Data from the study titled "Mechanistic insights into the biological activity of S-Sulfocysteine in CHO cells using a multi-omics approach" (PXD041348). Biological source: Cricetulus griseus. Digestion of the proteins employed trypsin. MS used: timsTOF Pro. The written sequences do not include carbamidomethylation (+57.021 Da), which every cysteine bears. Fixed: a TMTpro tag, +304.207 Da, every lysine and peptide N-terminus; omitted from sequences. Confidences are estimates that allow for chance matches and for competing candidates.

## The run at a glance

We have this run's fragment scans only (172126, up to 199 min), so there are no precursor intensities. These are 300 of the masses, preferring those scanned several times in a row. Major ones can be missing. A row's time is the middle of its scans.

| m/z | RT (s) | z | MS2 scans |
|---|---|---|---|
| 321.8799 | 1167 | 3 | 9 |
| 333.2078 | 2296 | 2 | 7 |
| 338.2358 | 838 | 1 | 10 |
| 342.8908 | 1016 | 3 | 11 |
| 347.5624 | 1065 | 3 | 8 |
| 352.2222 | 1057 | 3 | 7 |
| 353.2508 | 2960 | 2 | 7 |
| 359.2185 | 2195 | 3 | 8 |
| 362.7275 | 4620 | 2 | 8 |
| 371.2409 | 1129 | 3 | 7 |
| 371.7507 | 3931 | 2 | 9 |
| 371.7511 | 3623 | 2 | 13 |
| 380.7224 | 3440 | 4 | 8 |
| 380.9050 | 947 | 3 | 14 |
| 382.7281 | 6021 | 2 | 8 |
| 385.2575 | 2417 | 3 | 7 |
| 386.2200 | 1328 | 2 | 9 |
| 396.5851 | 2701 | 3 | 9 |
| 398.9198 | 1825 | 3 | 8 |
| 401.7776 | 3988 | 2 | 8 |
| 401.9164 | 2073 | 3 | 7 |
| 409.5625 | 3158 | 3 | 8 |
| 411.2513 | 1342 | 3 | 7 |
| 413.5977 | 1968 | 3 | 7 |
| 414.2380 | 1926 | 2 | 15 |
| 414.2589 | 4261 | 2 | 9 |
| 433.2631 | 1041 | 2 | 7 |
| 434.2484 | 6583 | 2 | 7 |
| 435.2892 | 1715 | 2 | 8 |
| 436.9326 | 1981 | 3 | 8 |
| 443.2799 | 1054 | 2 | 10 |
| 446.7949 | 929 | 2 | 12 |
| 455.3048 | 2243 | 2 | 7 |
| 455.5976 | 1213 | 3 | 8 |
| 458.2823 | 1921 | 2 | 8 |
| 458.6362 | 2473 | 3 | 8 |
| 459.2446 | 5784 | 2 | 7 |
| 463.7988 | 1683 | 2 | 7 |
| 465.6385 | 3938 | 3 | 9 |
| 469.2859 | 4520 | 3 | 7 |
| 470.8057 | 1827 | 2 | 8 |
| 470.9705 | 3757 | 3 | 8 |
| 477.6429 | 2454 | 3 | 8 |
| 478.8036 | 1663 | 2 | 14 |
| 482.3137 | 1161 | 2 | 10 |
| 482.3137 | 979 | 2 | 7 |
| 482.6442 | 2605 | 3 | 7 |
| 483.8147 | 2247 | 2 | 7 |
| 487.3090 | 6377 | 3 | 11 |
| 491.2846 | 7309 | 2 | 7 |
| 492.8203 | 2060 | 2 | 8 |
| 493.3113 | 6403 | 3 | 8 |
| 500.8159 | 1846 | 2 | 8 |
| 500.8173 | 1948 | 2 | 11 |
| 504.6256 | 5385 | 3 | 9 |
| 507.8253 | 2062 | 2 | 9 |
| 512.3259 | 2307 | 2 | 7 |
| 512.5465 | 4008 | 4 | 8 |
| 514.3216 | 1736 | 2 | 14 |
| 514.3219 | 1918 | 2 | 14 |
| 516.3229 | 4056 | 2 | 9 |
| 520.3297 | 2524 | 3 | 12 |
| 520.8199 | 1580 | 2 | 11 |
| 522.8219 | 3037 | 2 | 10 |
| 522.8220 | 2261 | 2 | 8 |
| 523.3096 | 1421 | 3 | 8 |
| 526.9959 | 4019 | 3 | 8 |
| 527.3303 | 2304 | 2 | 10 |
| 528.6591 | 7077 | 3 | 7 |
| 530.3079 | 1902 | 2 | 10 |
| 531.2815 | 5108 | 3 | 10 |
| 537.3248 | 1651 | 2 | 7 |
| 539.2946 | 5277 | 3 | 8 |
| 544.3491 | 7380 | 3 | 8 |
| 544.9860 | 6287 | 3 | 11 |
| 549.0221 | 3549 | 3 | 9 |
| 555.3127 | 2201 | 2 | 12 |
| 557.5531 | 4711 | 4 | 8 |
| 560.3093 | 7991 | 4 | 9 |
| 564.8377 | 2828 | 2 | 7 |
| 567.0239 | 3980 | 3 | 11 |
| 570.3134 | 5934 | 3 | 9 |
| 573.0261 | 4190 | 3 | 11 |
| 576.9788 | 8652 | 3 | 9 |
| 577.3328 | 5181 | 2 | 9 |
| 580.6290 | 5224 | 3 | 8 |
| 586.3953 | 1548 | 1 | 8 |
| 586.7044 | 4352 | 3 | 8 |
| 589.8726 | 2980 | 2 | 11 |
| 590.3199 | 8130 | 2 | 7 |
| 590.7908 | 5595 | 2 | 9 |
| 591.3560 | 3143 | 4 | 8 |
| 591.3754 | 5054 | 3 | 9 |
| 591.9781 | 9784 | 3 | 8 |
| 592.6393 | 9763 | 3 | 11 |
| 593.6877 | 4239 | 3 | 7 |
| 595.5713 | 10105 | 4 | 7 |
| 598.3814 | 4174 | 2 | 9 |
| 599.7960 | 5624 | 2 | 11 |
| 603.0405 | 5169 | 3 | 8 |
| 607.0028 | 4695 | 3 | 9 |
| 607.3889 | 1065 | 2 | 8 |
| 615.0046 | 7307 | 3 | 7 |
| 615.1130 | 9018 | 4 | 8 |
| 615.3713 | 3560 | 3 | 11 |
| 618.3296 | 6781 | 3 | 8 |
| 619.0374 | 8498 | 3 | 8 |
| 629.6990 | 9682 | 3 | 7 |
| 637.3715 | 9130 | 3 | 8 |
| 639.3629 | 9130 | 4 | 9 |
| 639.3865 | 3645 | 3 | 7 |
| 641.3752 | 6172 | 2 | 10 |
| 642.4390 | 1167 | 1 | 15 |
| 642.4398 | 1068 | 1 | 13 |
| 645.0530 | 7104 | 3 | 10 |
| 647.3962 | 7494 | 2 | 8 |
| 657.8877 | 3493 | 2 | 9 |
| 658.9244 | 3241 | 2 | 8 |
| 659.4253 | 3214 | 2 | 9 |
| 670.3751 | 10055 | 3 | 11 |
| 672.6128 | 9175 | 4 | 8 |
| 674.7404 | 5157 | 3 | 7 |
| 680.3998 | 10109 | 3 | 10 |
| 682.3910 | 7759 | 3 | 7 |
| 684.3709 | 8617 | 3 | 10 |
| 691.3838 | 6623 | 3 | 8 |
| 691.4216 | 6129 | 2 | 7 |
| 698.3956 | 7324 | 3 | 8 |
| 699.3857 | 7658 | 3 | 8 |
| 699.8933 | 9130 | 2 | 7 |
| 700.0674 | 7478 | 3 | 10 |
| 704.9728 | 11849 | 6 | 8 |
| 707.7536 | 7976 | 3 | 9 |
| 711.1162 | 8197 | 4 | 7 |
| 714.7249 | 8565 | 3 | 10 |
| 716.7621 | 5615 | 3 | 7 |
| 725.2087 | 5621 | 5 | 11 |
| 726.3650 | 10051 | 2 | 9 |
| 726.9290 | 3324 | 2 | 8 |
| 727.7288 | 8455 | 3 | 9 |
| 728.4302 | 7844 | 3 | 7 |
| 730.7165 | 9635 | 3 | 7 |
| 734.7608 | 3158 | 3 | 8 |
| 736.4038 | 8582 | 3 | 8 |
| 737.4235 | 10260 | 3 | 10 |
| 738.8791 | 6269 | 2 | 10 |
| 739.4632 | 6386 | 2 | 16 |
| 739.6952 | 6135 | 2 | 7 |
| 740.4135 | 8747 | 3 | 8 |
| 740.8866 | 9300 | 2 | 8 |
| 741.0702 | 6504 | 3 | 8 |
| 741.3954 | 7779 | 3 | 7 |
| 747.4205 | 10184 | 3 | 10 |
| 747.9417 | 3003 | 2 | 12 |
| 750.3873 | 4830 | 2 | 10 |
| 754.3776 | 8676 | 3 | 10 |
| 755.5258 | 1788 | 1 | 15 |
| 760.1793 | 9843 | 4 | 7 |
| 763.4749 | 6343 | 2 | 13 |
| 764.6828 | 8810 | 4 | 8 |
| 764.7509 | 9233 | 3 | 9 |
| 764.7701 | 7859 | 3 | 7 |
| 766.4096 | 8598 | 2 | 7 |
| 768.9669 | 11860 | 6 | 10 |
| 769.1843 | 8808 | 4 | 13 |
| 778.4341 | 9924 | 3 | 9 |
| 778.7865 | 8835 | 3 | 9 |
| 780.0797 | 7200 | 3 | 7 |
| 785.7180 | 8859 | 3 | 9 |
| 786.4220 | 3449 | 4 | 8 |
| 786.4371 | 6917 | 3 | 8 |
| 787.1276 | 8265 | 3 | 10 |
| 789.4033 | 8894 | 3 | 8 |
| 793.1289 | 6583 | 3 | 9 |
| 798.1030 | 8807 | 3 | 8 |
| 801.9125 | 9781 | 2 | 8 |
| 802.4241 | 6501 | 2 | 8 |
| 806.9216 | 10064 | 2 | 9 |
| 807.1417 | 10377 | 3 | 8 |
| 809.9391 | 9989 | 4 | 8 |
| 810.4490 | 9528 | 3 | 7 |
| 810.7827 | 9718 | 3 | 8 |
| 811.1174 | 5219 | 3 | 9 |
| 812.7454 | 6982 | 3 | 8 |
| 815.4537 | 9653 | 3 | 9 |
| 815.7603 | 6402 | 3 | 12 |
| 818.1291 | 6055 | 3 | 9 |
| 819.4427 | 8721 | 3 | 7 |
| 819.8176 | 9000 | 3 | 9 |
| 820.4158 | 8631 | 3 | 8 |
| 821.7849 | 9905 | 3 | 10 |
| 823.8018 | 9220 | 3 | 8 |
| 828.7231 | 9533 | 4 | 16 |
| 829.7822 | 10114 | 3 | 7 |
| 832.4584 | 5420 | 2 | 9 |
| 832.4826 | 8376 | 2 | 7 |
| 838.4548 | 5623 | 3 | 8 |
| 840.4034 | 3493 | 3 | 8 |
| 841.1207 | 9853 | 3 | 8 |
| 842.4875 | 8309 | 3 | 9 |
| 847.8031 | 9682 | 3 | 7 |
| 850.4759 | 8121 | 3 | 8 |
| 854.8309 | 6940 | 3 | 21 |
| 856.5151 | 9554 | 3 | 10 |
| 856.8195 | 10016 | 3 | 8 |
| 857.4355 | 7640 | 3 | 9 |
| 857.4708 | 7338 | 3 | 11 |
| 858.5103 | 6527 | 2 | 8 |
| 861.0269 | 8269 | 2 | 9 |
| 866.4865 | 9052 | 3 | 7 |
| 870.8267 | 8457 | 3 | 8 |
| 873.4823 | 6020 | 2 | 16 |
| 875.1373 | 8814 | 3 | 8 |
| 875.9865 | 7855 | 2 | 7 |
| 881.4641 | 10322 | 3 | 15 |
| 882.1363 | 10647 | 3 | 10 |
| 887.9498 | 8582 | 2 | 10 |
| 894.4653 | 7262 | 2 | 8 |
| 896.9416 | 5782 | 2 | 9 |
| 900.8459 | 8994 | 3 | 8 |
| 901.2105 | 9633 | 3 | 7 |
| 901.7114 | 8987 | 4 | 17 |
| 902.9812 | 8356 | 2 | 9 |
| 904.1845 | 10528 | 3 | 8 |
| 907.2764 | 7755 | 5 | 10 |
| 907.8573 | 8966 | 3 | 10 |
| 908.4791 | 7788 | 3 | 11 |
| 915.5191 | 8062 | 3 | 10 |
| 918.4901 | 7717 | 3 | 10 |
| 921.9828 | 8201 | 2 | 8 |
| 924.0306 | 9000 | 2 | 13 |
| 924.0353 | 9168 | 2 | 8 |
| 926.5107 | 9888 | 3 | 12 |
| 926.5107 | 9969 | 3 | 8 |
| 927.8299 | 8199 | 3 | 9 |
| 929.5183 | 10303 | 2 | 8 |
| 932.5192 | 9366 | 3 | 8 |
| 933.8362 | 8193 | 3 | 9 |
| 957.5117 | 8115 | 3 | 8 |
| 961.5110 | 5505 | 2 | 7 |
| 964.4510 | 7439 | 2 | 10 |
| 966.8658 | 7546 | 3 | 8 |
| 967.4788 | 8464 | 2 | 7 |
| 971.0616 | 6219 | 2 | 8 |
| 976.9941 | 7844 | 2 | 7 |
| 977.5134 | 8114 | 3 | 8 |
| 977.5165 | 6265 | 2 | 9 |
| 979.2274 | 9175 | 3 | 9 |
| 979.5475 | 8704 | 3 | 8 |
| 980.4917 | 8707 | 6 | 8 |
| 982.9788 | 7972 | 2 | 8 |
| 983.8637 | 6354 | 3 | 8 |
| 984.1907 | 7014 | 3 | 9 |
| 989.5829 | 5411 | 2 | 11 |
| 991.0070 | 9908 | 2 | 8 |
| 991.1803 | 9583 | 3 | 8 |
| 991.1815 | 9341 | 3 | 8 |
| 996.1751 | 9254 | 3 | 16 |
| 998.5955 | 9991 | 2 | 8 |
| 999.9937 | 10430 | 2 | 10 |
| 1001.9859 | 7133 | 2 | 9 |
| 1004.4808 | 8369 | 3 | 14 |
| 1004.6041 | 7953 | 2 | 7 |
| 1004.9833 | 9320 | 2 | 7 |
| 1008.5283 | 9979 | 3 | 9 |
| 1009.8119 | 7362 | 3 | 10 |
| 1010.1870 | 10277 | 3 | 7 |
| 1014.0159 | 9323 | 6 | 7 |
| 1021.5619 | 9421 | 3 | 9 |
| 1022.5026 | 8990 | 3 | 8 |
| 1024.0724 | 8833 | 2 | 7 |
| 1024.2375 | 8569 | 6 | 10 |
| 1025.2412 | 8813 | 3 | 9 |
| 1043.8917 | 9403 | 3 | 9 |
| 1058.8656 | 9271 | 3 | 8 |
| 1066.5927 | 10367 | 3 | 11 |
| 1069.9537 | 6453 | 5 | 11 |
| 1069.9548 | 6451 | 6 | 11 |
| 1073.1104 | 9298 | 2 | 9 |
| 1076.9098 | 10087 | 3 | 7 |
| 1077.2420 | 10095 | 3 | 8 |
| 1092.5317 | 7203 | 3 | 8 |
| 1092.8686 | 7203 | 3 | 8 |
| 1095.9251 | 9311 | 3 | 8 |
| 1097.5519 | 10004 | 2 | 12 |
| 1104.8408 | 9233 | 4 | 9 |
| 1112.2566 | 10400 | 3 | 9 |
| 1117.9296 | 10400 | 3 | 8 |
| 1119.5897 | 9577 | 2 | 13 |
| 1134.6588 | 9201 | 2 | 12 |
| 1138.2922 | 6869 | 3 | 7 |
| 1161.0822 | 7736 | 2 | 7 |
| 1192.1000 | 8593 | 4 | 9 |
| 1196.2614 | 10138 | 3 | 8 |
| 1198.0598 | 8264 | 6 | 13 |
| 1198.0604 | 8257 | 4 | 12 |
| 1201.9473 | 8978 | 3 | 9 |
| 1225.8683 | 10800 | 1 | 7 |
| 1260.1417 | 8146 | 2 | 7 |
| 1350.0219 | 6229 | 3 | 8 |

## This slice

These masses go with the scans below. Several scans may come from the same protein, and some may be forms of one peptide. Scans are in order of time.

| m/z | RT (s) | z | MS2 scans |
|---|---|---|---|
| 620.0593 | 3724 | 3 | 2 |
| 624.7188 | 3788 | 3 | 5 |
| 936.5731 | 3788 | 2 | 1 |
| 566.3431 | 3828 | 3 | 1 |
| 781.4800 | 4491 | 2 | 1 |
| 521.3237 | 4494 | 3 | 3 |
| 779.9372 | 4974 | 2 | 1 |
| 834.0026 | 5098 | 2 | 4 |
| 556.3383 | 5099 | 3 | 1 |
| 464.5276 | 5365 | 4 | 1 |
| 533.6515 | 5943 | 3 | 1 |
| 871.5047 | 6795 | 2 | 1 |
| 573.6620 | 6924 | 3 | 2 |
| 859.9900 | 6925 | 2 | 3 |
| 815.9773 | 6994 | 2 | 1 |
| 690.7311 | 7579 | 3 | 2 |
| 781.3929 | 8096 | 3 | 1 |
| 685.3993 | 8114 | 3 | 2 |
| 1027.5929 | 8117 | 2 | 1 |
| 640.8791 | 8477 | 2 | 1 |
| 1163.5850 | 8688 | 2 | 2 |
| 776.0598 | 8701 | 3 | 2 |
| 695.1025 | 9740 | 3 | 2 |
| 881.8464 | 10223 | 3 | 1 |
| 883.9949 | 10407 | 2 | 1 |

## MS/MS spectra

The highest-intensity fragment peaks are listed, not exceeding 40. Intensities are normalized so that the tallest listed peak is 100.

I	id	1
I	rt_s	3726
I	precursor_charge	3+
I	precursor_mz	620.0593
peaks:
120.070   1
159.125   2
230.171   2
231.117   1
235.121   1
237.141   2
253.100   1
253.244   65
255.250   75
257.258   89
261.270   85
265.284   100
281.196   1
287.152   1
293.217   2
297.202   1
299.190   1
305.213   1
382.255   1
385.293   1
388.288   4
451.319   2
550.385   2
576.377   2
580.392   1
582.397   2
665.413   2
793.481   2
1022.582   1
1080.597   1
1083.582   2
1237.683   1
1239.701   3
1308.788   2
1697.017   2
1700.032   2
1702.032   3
Fragment assignments: 451.319 is y1; 550.385 is y2; 665.413 is y3; 793.481 is y4; 1022.582 is y6; 1308.788 is b6; 305.213 is tag ion
Top hit: KVTQQDVK - 90%

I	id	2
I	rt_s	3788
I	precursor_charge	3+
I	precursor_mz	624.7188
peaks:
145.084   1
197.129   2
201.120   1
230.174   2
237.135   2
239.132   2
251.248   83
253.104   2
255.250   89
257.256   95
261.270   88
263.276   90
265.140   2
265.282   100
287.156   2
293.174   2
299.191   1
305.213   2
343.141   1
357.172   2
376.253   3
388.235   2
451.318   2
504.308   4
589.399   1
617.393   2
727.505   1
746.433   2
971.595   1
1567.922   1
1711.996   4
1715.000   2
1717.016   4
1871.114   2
Fragment assignments: 451.318 is y1; 376.253 is b1; 504.308 is b2; 617.393 is b3; 746.433 is b4; 589.399 is a3; 305.213 is tag ion
Top hit: AQLENEKK - 90%

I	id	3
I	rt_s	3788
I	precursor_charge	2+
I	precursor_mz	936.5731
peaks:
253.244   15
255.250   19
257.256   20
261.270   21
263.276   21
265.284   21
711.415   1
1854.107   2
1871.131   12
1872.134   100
Fragment assignments: 711.415 is b7²⁺; 1872.134 is precursor
Top hit: AQLENEKK - 60%

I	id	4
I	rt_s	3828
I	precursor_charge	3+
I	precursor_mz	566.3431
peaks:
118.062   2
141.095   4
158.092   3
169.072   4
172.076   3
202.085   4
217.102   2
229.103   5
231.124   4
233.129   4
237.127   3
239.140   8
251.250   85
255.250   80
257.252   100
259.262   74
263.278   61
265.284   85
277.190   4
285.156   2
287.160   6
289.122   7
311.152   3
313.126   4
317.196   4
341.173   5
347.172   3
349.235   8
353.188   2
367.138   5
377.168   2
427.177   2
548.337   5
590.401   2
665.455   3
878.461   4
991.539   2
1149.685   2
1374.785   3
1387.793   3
Fragment assignments: 1149.685 is y7; 548.337 is b3; 878.461 is b6; 991.539 is b7; 158.092 is y1-NH3; 590.401 is y2-NH3
Top hit: SGVNSELVKR - 90%

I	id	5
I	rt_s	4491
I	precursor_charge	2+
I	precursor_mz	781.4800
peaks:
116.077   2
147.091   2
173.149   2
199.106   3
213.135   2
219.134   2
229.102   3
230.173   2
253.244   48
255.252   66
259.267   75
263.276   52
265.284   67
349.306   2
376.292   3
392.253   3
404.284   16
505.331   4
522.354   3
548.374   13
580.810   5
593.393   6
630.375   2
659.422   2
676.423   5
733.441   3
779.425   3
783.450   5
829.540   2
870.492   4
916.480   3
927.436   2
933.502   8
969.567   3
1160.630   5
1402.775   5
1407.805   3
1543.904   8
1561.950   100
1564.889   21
Fragment assignments: 522.354 is y2; 593.393 is y3; 392.253 is b1; 505.331 is b2; 733.441 is b4; 870.492 is b5; 969.567 is b6; 1561.950 is precursor
Top hit: SIVEHVAAK - 90%

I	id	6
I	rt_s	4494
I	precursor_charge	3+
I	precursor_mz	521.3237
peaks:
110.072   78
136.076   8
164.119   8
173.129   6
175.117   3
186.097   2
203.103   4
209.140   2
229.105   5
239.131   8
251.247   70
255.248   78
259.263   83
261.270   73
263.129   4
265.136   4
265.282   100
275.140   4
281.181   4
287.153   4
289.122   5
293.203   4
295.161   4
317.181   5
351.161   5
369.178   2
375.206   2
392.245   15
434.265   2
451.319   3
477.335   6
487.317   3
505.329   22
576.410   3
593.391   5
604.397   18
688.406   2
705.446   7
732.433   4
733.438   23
Same neutral mass as scan 5, at another charge and at about the same time. The peaks in common include scan 5's b1, b2, b4 and y3.
Fragment assignments: 451.319 is y1; 593.391 is y3; 392.245 is b1; 505.329 is b2; 604.397 is b3; 733.438 is b4; 487.317 is b2-H2O; 477.335 is a2; 705.446 is a4; 110.072 is H immonium
Top hit: SIVEHVAAK - 99%

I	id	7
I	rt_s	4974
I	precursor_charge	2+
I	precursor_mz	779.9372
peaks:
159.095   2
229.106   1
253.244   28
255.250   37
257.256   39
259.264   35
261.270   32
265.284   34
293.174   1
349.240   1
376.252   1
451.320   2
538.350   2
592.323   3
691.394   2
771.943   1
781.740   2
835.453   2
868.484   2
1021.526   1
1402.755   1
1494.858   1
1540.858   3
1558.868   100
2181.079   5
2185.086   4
Fragment assignments: 451.320 is y1; 538.350 is y2; 868.484 is y5; 376.252 is b1; 592.323 is b3; 691.394 is b4; 835.453 is b6; 1021.526 is b7; 1558.868 is precursor
Top hit: ASEVSGWSK - 90%

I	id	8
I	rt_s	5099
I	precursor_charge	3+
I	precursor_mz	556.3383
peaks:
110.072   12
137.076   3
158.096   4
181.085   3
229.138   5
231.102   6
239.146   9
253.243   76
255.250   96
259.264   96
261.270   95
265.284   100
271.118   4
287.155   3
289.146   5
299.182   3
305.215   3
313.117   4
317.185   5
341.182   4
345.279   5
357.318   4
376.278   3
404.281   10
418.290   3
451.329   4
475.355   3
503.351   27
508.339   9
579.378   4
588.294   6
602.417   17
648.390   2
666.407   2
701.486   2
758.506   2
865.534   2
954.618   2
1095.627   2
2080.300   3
Fragment assignments: 508.339 is y2; 579.378 is y3; 666.407 is y4; 404.281 is b1; 503.351 is b2; 602.417 is b3; 701.486 is b4; 758.506 is b5; 475.355 is a2; 305.215 is tag ion
Top hit: VVVVGDQSAGK - 90%

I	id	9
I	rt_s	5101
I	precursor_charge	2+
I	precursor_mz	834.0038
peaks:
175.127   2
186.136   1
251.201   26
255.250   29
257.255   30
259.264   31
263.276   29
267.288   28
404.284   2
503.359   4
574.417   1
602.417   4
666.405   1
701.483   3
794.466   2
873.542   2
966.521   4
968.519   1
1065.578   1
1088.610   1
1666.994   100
Same neutral mass as scan 8, in a different charge state and at about the same time. The peaks in common include scan 8's b1, b2, b3, b4 and y4.
Fragment assignments: 666.405 is y4; 794.466 is y5; 966.521 is y7; 1065.578 is y8; 404.284 is b1; 503.359 is b2; 602.417 is b3; 701.483 is b4; 873.542 is b6; 1088.610 is b8; 574.417 is a3; 1666.994 is precursor
Top hit: VVVVGDQSAGK - 90%

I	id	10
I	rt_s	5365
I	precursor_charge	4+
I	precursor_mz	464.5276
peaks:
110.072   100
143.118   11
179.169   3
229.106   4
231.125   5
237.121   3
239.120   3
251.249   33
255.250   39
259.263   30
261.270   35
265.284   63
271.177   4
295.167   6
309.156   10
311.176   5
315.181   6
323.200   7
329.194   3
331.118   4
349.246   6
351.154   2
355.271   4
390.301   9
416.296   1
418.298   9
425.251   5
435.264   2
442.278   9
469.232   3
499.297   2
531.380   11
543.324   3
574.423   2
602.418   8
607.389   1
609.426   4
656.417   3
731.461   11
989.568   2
Fragment assignments: 442.278 is y4; 543.324 is y5; 418.298 is b1; 531.380 is b2; 602.418 is b3; 731.461 is b4; 271.177 is y2-NH3; 425.251 is y4-NH3; 390.301 is a1; 574.423 is a3; 469.232 is internal-HPPH; 110.072 is H immonium
Top hit: LLAEHPPHLTPGIR - 99%

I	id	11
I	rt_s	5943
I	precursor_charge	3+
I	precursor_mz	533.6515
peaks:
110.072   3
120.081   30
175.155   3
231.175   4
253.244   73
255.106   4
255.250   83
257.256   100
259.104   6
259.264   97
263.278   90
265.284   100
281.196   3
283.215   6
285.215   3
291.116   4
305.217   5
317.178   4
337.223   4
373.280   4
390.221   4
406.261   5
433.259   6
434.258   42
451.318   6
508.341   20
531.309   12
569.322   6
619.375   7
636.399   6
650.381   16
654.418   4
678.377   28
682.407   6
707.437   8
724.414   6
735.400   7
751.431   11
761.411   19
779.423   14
Fragment assignments: 451.318 is y1; 508.341 is y2; 636.399 is y3; 707.437 is y4; 434.258 is b1; 531.309 is b2; 678.377 is b3; 779.423 is b4; 619.375 is y3-NH3; 761.411 is b4-H2O; 406.261 is a1; 650.381 is a3; 751.431 is a4; 120.081 is F immonium
Top hit: EPFTIAQGK - 99%

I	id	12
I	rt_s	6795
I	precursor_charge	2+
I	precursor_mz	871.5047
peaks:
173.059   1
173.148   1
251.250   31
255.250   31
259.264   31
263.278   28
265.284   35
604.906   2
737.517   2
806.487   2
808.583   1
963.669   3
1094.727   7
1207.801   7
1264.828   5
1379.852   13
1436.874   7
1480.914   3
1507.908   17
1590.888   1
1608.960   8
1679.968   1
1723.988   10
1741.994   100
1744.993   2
Fragment assignments: 737.517 is b1; 963.669 is b3; 1094.727 is b4; 1207.801 is b5; 1264.828 is b6; 1379.852 is b7; 1436.874 is b8; 1507.908 is b9; 1608.960 is b10; 1741.994 is precursor
Top hit: KIIMIGDGATD - 99%

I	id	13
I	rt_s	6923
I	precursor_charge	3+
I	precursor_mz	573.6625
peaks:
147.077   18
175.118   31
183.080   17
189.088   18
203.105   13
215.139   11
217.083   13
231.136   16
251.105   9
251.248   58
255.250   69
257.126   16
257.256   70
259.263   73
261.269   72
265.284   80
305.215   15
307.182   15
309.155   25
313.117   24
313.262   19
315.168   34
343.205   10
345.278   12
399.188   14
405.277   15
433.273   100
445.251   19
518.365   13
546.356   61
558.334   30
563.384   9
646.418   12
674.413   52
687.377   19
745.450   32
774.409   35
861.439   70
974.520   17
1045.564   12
Fragment assignments: 175.118 is y1; 445.251 is y4; 558.334 is y5; 687.377 is y6; 774.409 is y7; 861.439 is y8; 974.520 is y9; 1045.564 is y10; 433.273 is b1; 546.356 is b2; 674.413 is b3; 745.450 is b4; 405.277 is a1; 518.365 is a2; 646.418 is a3; 189.088 is internal-SE-CO; 217.083 is internal-SE; 305.215 is tag ion
Top hit: QLQALSSELAQAR - 99%

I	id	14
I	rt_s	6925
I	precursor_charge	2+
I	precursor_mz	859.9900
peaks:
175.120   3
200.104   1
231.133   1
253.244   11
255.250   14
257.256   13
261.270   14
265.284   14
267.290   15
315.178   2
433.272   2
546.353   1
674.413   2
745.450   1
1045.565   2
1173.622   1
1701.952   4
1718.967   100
The same neutral mass as scan 13, at another charge and at about the same time. The peaks in common include scan 13's b1, b2, b3, b4, y1 and y10.
Fragment assignments: 175.120 is y1; 1045.565 is y10; 1173.622 is y11; 433.272 is b1; 546.353 is b2; 674.413 is b3; 745.450 is b4; 1718.967 is precursor
Top hit: QLQALSSELAQAR - 90%

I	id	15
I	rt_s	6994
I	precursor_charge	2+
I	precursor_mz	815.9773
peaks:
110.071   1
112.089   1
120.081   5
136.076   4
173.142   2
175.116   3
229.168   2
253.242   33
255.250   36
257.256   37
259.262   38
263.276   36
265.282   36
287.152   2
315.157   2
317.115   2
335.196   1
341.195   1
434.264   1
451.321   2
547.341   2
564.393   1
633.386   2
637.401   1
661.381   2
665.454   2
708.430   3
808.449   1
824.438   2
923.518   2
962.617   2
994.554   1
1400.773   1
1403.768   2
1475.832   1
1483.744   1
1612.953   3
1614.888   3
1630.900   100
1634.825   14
Fragment assignments: 451.321 is y1; 637.401 is y2; 708.430 is y3; 547.341 is b2; 661.381 is b3; 923.518 is b5; 994.554 is b6; 633.386 is a3; 136.076 is Y immonium
Top hit: ELNYVAWK - 90%

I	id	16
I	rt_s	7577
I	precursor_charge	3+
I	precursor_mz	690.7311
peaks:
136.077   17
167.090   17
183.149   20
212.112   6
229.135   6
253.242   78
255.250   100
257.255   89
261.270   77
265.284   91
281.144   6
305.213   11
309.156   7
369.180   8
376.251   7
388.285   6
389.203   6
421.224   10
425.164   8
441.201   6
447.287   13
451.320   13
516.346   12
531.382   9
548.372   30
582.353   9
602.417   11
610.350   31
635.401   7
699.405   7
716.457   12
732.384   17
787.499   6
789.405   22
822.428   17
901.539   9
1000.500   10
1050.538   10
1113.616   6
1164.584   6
Fragment assignments: 451.320 is y1; 699.405 is y3; 531.382 is b2; 602.417 is b3; 716.457 is b4; 787.499 is b5; 901.539 is b6; 635.401 is y3-CH4SO; 305.213 is tag ion
Top hit: LLANANLEEVTM(+15.99)K - 90%
Another precursor seems to contribute: AAYPDLDNPPLVVTPSQQPK, 4+, precursor 690.39. Ions: 447.287 is b2; 548.372 is y2; 610.350 is b3; 822.428 is b5; 1050.538 is b7; 1164.584 is b8

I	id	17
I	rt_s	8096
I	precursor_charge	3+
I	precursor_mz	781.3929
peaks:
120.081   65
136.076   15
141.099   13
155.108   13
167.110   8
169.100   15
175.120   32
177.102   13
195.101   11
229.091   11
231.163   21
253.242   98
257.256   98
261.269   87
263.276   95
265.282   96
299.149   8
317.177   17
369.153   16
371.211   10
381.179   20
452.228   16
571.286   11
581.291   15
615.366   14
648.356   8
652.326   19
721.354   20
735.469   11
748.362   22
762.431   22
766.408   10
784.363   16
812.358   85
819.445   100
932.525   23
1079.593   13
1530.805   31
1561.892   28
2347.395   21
Fragment assignments: 175.120 is y1; 615.366 is y6; 762.431 is y7; 819.445 is y8; 932.525 is y9; 1079.593 is y10; 1530.805 is y15; 581.291 is b2; 652.326 is b3; 812.358 is b4; 748.362 is b4-CH4SO; 784.363 is a4; 229.091 is internal-GGN; 381.179 is internal-PPAD; 120.081 is F immonium
Top hit: M(+15.99)EACPPADAFIGFGGNVIR - 99%

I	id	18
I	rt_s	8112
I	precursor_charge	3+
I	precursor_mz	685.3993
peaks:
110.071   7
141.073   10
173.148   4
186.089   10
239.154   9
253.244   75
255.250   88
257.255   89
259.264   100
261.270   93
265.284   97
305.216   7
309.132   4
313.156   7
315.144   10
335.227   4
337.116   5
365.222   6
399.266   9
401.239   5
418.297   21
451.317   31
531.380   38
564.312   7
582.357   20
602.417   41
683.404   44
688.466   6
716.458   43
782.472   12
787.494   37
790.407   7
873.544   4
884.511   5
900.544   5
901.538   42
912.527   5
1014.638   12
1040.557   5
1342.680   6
Against scan 16, the neutral mass is about 16.00 Da lighter. Recurring here: scan 16's b2, b3, b4, b5, b6 and y1. Moved by the same mass: that scan's y3 to 683.404.
Fragment assignments: 451.317 is y1; 582.357 is y2; 683.404 is y3; 782.472 is y4; 1040.557 is y6; 418.297 is b1; 531.380 is b2; 602.417 is b3; 716.458 is b4; 787.494 is b5; 901.538 is b6; 884.511 is b6-NH3; 688.466 is a4; 873.544 is a6
Top hit: LLANANLEEVTMK - 99%

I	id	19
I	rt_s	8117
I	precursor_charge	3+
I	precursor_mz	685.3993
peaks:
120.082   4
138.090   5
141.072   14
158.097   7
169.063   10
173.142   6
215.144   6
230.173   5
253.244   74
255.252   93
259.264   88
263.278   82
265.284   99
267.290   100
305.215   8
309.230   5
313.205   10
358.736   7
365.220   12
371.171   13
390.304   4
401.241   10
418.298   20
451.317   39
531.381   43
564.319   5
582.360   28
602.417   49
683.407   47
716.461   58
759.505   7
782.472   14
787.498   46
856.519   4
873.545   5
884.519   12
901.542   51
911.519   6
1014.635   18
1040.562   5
Same precursor as scan 18 and at about the same time. Shared peaks include scan 18's b4, b5, b6, y1, y2, y3, y4 and y6.
Fragment assignments: 451.317 is y1; 582.360 is y2; 683.407 is y3; 782.472 is y4; 911.519 is y5; 1040.562 is y6; 418.298 is b1; 531.381 is b2; 602.417 is b3; 716.461 is b4; 787.498 is b5; 901.542 is b6; 884.519 is b6-NH3; 390.304 is a1; 759.505 is a5; 873.545 is a6; 305.215 is tag ion
Top hit: LLANANLEEVTMK - 99%

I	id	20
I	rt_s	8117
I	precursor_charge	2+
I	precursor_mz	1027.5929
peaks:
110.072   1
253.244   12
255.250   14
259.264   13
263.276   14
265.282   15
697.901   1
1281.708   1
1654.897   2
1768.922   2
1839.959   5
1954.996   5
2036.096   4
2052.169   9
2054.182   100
Fragment assignments: 2054.182 is precursor
Top hit: LLANANLEEVTMK - 60%

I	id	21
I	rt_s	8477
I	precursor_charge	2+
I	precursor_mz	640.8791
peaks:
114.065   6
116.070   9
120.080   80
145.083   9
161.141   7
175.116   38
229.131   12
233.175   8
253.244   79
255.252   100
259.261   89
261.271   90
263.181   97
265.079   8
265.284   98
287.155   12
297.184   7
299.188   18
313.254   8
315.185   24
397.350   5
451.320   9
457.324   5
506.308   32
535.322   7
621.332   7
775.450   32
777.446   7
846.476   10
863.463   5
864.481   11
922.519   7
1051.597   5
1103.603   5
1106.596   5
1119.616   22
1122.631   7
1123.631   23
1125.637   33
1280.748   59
Fragment assignments: 175.116 is y1; 506.308 is y4; 621.332 is y5; 863.463 is y7; 775.450 is b4; 922.519 is b5; 229.131 is y2-NH3; 1280.748 is precursor; 120.080 is F immonium
Top hit: LIEDFLAR - 99%

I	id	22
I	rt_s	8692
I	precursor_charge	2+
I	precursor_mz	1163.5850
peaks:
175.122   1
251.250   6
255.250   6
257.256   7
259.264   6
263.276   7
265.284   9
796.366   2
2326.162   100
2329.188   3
Fragment assignments: 175.122 is y1; 796.366 is b4; 2326.162 is precursor
Top hit: MEACPPADAFIGFGGNVIR - 60%

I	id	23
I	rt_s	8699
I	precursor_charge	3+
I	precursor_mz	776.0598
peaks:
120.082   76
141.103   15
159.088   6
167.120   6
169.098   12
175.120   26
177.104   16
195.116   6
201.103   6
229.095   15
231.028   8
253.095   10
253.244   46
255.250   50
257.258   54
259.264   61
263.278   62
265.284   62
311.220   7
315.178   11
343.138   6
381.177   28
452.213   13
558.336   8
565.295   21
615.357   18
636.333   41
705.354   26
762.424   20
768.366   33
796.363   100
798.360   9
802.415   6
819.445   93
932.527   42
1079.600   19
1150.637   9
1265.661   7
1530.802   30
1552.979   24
Against scan 17, this peptide measures about 16.00 Da lighter. The peaks in common include that scan's y1, y6, y7, y8, y9, y10 and y15. Shifted by that mass: that scan's b2 to 565.295, b3 to 636.333, b4 to 796.363.
Fragment assignments: 175.120 is y1; 558.336 is y5; 615.357 is y6; 762.424 is y7; 819.445 is y8; 932.527 is y9; 1079.600 is y10; 1150.637 is y11; 1265.661 is y12; 1530.802 is y15; 565.295 is b2; 636.333 is b3; 796.363 is b4; 802.415 is y8-NH3; 768.366 is a4; 141.103 is internal-PA-CO; 169.098 is internal-PA; 381.177 is internal-PPAD; 452.213 is internal-PPADA; 120.082 is F immonium
Top hit: MEACPPADAFIGFGGNVIR - 99%

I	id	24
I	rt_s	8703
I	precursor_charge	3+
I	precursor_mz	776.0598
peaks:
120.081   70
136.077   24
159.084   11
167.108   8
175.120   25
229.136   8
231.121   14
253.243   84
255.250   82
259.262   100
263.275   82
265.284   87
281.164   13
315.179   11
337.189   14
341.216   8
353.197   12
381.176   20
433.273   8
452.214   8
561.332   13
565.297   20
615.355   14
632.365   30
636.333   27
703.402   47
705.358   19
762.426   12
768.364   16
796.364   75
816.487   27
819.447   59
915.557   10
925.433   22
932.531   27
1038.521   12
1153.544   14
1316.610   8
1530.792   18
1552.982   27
Same precursor as scan 23 and at about the same time. The peaks in common include scan 23's b3, b4, y1, y6, y7, y8, y9 and y15.
Fragment assignments: 175.120 is y1; 615.355 is y6; 762.426 is y7; 819.447 is y8; 932.531 is y9; 1530.792 is y15; 565.297 is b2; 636.333 is b3; 796.364 is b4; 381.176 is internal-PPAD; 452.214 is internal-PPADA; 120.081 is F immonium
Top hit: MEACPPADAFIGFGGNVIR - 90%

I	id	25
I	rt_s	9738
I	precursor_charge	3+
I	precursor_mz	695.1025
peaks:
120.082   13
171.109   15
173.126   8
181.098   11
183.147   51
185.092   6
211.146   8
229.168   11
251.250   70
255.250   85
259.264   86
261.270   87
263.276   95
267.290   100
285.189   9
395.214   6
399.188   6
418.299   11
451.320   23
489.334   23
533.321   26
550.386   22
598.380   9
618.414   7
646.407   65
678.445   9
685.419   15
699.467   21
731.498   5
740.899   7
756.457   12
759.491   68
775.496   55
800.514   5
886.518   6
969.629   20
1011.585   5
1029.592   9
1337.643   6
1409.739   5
Fragment assignments: 451.320 is y1; 550.386 is y2; 678.445 is y3; 775.496 is y4; 533.321 is b2; 646.407 is b3; 759.491 is b4; 969.629 is b6; 618.414 is a3; 731.498 is a4
Top hit: VELIPLPLEPQVK - 99%

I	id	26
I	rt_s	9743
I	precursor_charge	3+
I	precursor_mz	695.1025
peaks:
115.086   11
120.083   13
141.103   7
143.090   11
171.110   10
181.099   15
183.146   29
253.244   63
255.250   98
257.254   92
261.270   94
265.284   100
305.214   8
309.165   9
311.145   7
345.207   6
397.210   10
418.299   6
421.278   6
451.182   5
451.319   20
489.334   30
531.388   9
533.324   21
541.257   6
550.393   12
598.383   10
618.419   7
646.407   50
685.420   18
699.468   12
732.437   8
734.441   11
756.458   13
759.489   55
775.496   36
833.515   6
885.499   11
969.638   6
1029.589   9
Same precursor as scan 25 and at about the same time. Recurring here: that scan's b2, b3, b4, b6, y1, y2 and y4.
Fragment assignments: 451.319 is y1; 550.393 is y2; 775.496 is y4; 533.324 is b2; 646.407 is b3; 759.489 is b4; 969.638 is b6; 618.419 is a3; 421.278 is internal-IPLP; 305.214 is tag ion
Top hit: VELIPLPLEPQVK - 99%

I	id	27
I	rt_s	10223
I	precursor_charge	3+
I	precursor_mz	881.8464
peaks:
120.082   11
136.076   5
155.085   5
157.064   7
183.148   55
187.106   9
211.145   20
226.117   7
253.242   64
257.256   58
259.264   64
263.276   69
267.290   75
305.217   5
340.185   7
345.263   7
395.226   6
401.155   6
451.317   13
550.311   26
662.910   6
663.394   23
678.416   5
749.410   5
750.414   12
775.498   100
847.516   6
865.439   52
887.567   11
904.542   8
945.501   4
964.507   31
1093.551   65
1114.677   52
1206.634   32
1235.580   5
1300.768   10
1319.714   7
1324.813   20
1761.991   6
Relative to scan 25, this peptide measures about 560.23 Da heavier. The peaks in common include scan 25's y1 and y4. Shifted by that mass: scan 25's b2 to 1093.551 (b7 here), b3 to 1206.634 (b8 here), b4 to 1319.714 (b9 here).
Fragment assignments: 451.317 is y1; 775.498 is y4; 904.542 is y5; 1114.677 is y7; 1324.813 is y9; 662.910 is y9²⁺; 750.414 is b4; 865.439 is b5; 964.507 is b6; 1093.551 is b7; 1206.634 is b8; 1319.714 is b9; 183.148 is internal-IP-CO; 211.145 is internal-IP; 226.117 is internal-PQ; 340.185 is internal-PLE
Top hit: MNLSDVELIPLPLEPQVK - 99%

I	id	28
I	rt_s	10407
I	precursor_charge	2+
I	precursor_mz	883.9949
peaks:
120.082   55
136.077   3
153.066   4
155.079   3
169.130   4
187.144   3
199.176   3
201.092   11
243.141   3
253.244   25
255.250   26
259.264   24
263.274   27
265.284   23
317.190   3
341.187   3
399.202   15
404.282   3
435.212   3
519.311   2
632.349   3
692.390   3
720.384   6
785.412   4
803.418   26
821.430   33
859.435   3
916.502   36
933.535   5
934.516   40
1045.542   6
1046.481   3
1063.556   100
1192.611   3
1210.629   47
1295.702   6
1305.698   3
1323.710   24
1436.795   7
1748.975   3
Fragment assignments: 404.282 is b1; 519.311 is b2; 720.384 is b4; 821.430 is b5; 934.516 is b6; 1063.556 is b7; 1210.629 is b8; 1323.710 is b9; 1436.795 is b10; 803.418 is b5-H2O; 916.502 is b6-H2O; 1045.542 is b7-H2O; 1192.611 is b8-H2O; 1305.698 is b9-H2O; 692.390 is a4; 120.082 is F immonium
Top hit: VDNSTIEFLLLQA - 99%

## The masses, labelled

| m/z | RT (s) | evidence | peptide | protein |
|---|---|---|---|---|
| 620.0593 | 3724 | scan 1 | KVTQQDVK | Radixin (A0A061I5M2) |
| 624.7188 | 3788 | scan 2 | AQLENEKK | Radixin (A0A061I5M2) |
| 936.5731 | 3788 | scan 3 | AQLENEKK (uncertain) | Radixin (A0A061I5M2), if the peptide is right |
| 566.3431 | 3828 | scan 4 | SGVNSELVKR | Protein DEK (A0A8C2LGP8) |
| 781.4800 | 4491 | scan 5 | SIVEHVAAK | Phosphoserine phosphatase (G3I2M2) |
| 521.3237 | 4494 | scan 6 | SIVEHVAAK | Phosphoserine phosphatase (G3I2M2) |
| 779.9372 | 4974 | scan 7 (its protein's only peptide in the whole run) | ASEVSGWSK | Lage3 (rests on one peptide) |
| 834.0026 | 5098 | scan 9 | VVVVGDQSAGK | Opa1 |
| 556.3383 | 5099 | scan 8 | VVVVGDQSAGK | Opa1 |
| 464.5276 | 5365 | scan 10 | LLAEHPPHLTPGIR | Phosphoserine phosphatase (G3I2M2) |
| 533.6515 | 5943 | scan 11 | EPFTIAQGK | Protein DEK (A0A8C2LGP8) |
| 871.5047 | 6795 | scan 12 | KIIMIGDGATD | Phosphoserine phosphatase (G3I2M2) |
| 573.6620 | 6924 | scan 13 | QLQALSSELAQAR | Radixin (A0A061I5M2) |
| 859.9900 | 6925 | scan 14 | QLQALSSELAQAR | Radixin (A0A061I5M2) |
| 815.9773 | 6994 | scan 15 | ELNYVAWK | Nudt2 |
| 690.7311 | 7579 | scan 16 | LLANANLEEVTM(+15.99)K | Protein DEK (A0A8C2LGP8) |
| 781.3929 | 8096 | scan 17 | M(+15.99)EACPPADAFIGFGGNVIR | Phosphoserine phosphatase (G3I2M2) |
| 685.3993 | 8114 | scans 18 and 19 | LLANANLEEVTMK | Protein DEK (A0A8C2LGP8) |
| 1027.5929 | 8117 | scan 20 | LLANANLEEVTMK (uncertain) | Protein DEK (A0A8C2LGP8), if the peptide is right |
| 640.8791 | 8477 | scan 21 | LIEDFLAR | Trappc3 |
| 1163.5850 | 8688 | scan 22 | MEACPPADAFIGFGGNVIR (uncertain) | Phosphoserine phosphatase (G3I2M2), if the peptide is right |
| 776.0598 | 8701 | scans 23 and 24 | MEACPPADAFIGFGGNVIR | Phosphoserine phosphatase (G3I2M2) |
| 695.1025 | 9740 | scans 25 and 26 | VELIPLPLEPQVK | Pik3c3 |
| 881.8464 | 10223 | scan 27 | MNLSDVELIPLPLEPQVK | Pik3c3 |
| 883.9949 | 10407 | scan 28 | VDNSTIEFLLLQA | Nudt2 |

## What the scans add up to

- Scans 1, 2, 13 and 14: 3 peptides of Radixin (H671_4g11399, A0A061I5M2). These scans cover residues 123-130, 380-387 and 586-598 of its 642 residues. Scan 3 may belong here too.
- Scans 4, 11, 16, 18 and 19: 3 peptides of Protein DEK (A0A8C2LGP8). These scans cover residues 76-84, 169-178 and 333-345 of its 385 residues. Scan 20 may belong here too.
- Scans 5, 6, 10, 12, 17, 23 and 24: 4 peptides of Phosphoserine phosphatase (I79_017662, G3I2M2). These scans cover residues 104-117, 139-147 and 198-227 of its 250 residues. Scan 22 may belong here too.
- Scans 15 and 28: 2 peptides of Bis(5'-nucleosyl)-tetraphosphatase [asymmetrical] (Nudt2, A0A9J7FJH6). These scans cover residues 55-67 and 115-122 of its 183 residues.
- Scans 25, 26 and 27: 2 peptides of Phosphatidylinositol 3-kinase catalytic subunit type 3 (Pik3c3, A0A8C2QGI2). These scans cover residues 583-600 of its 899 residues.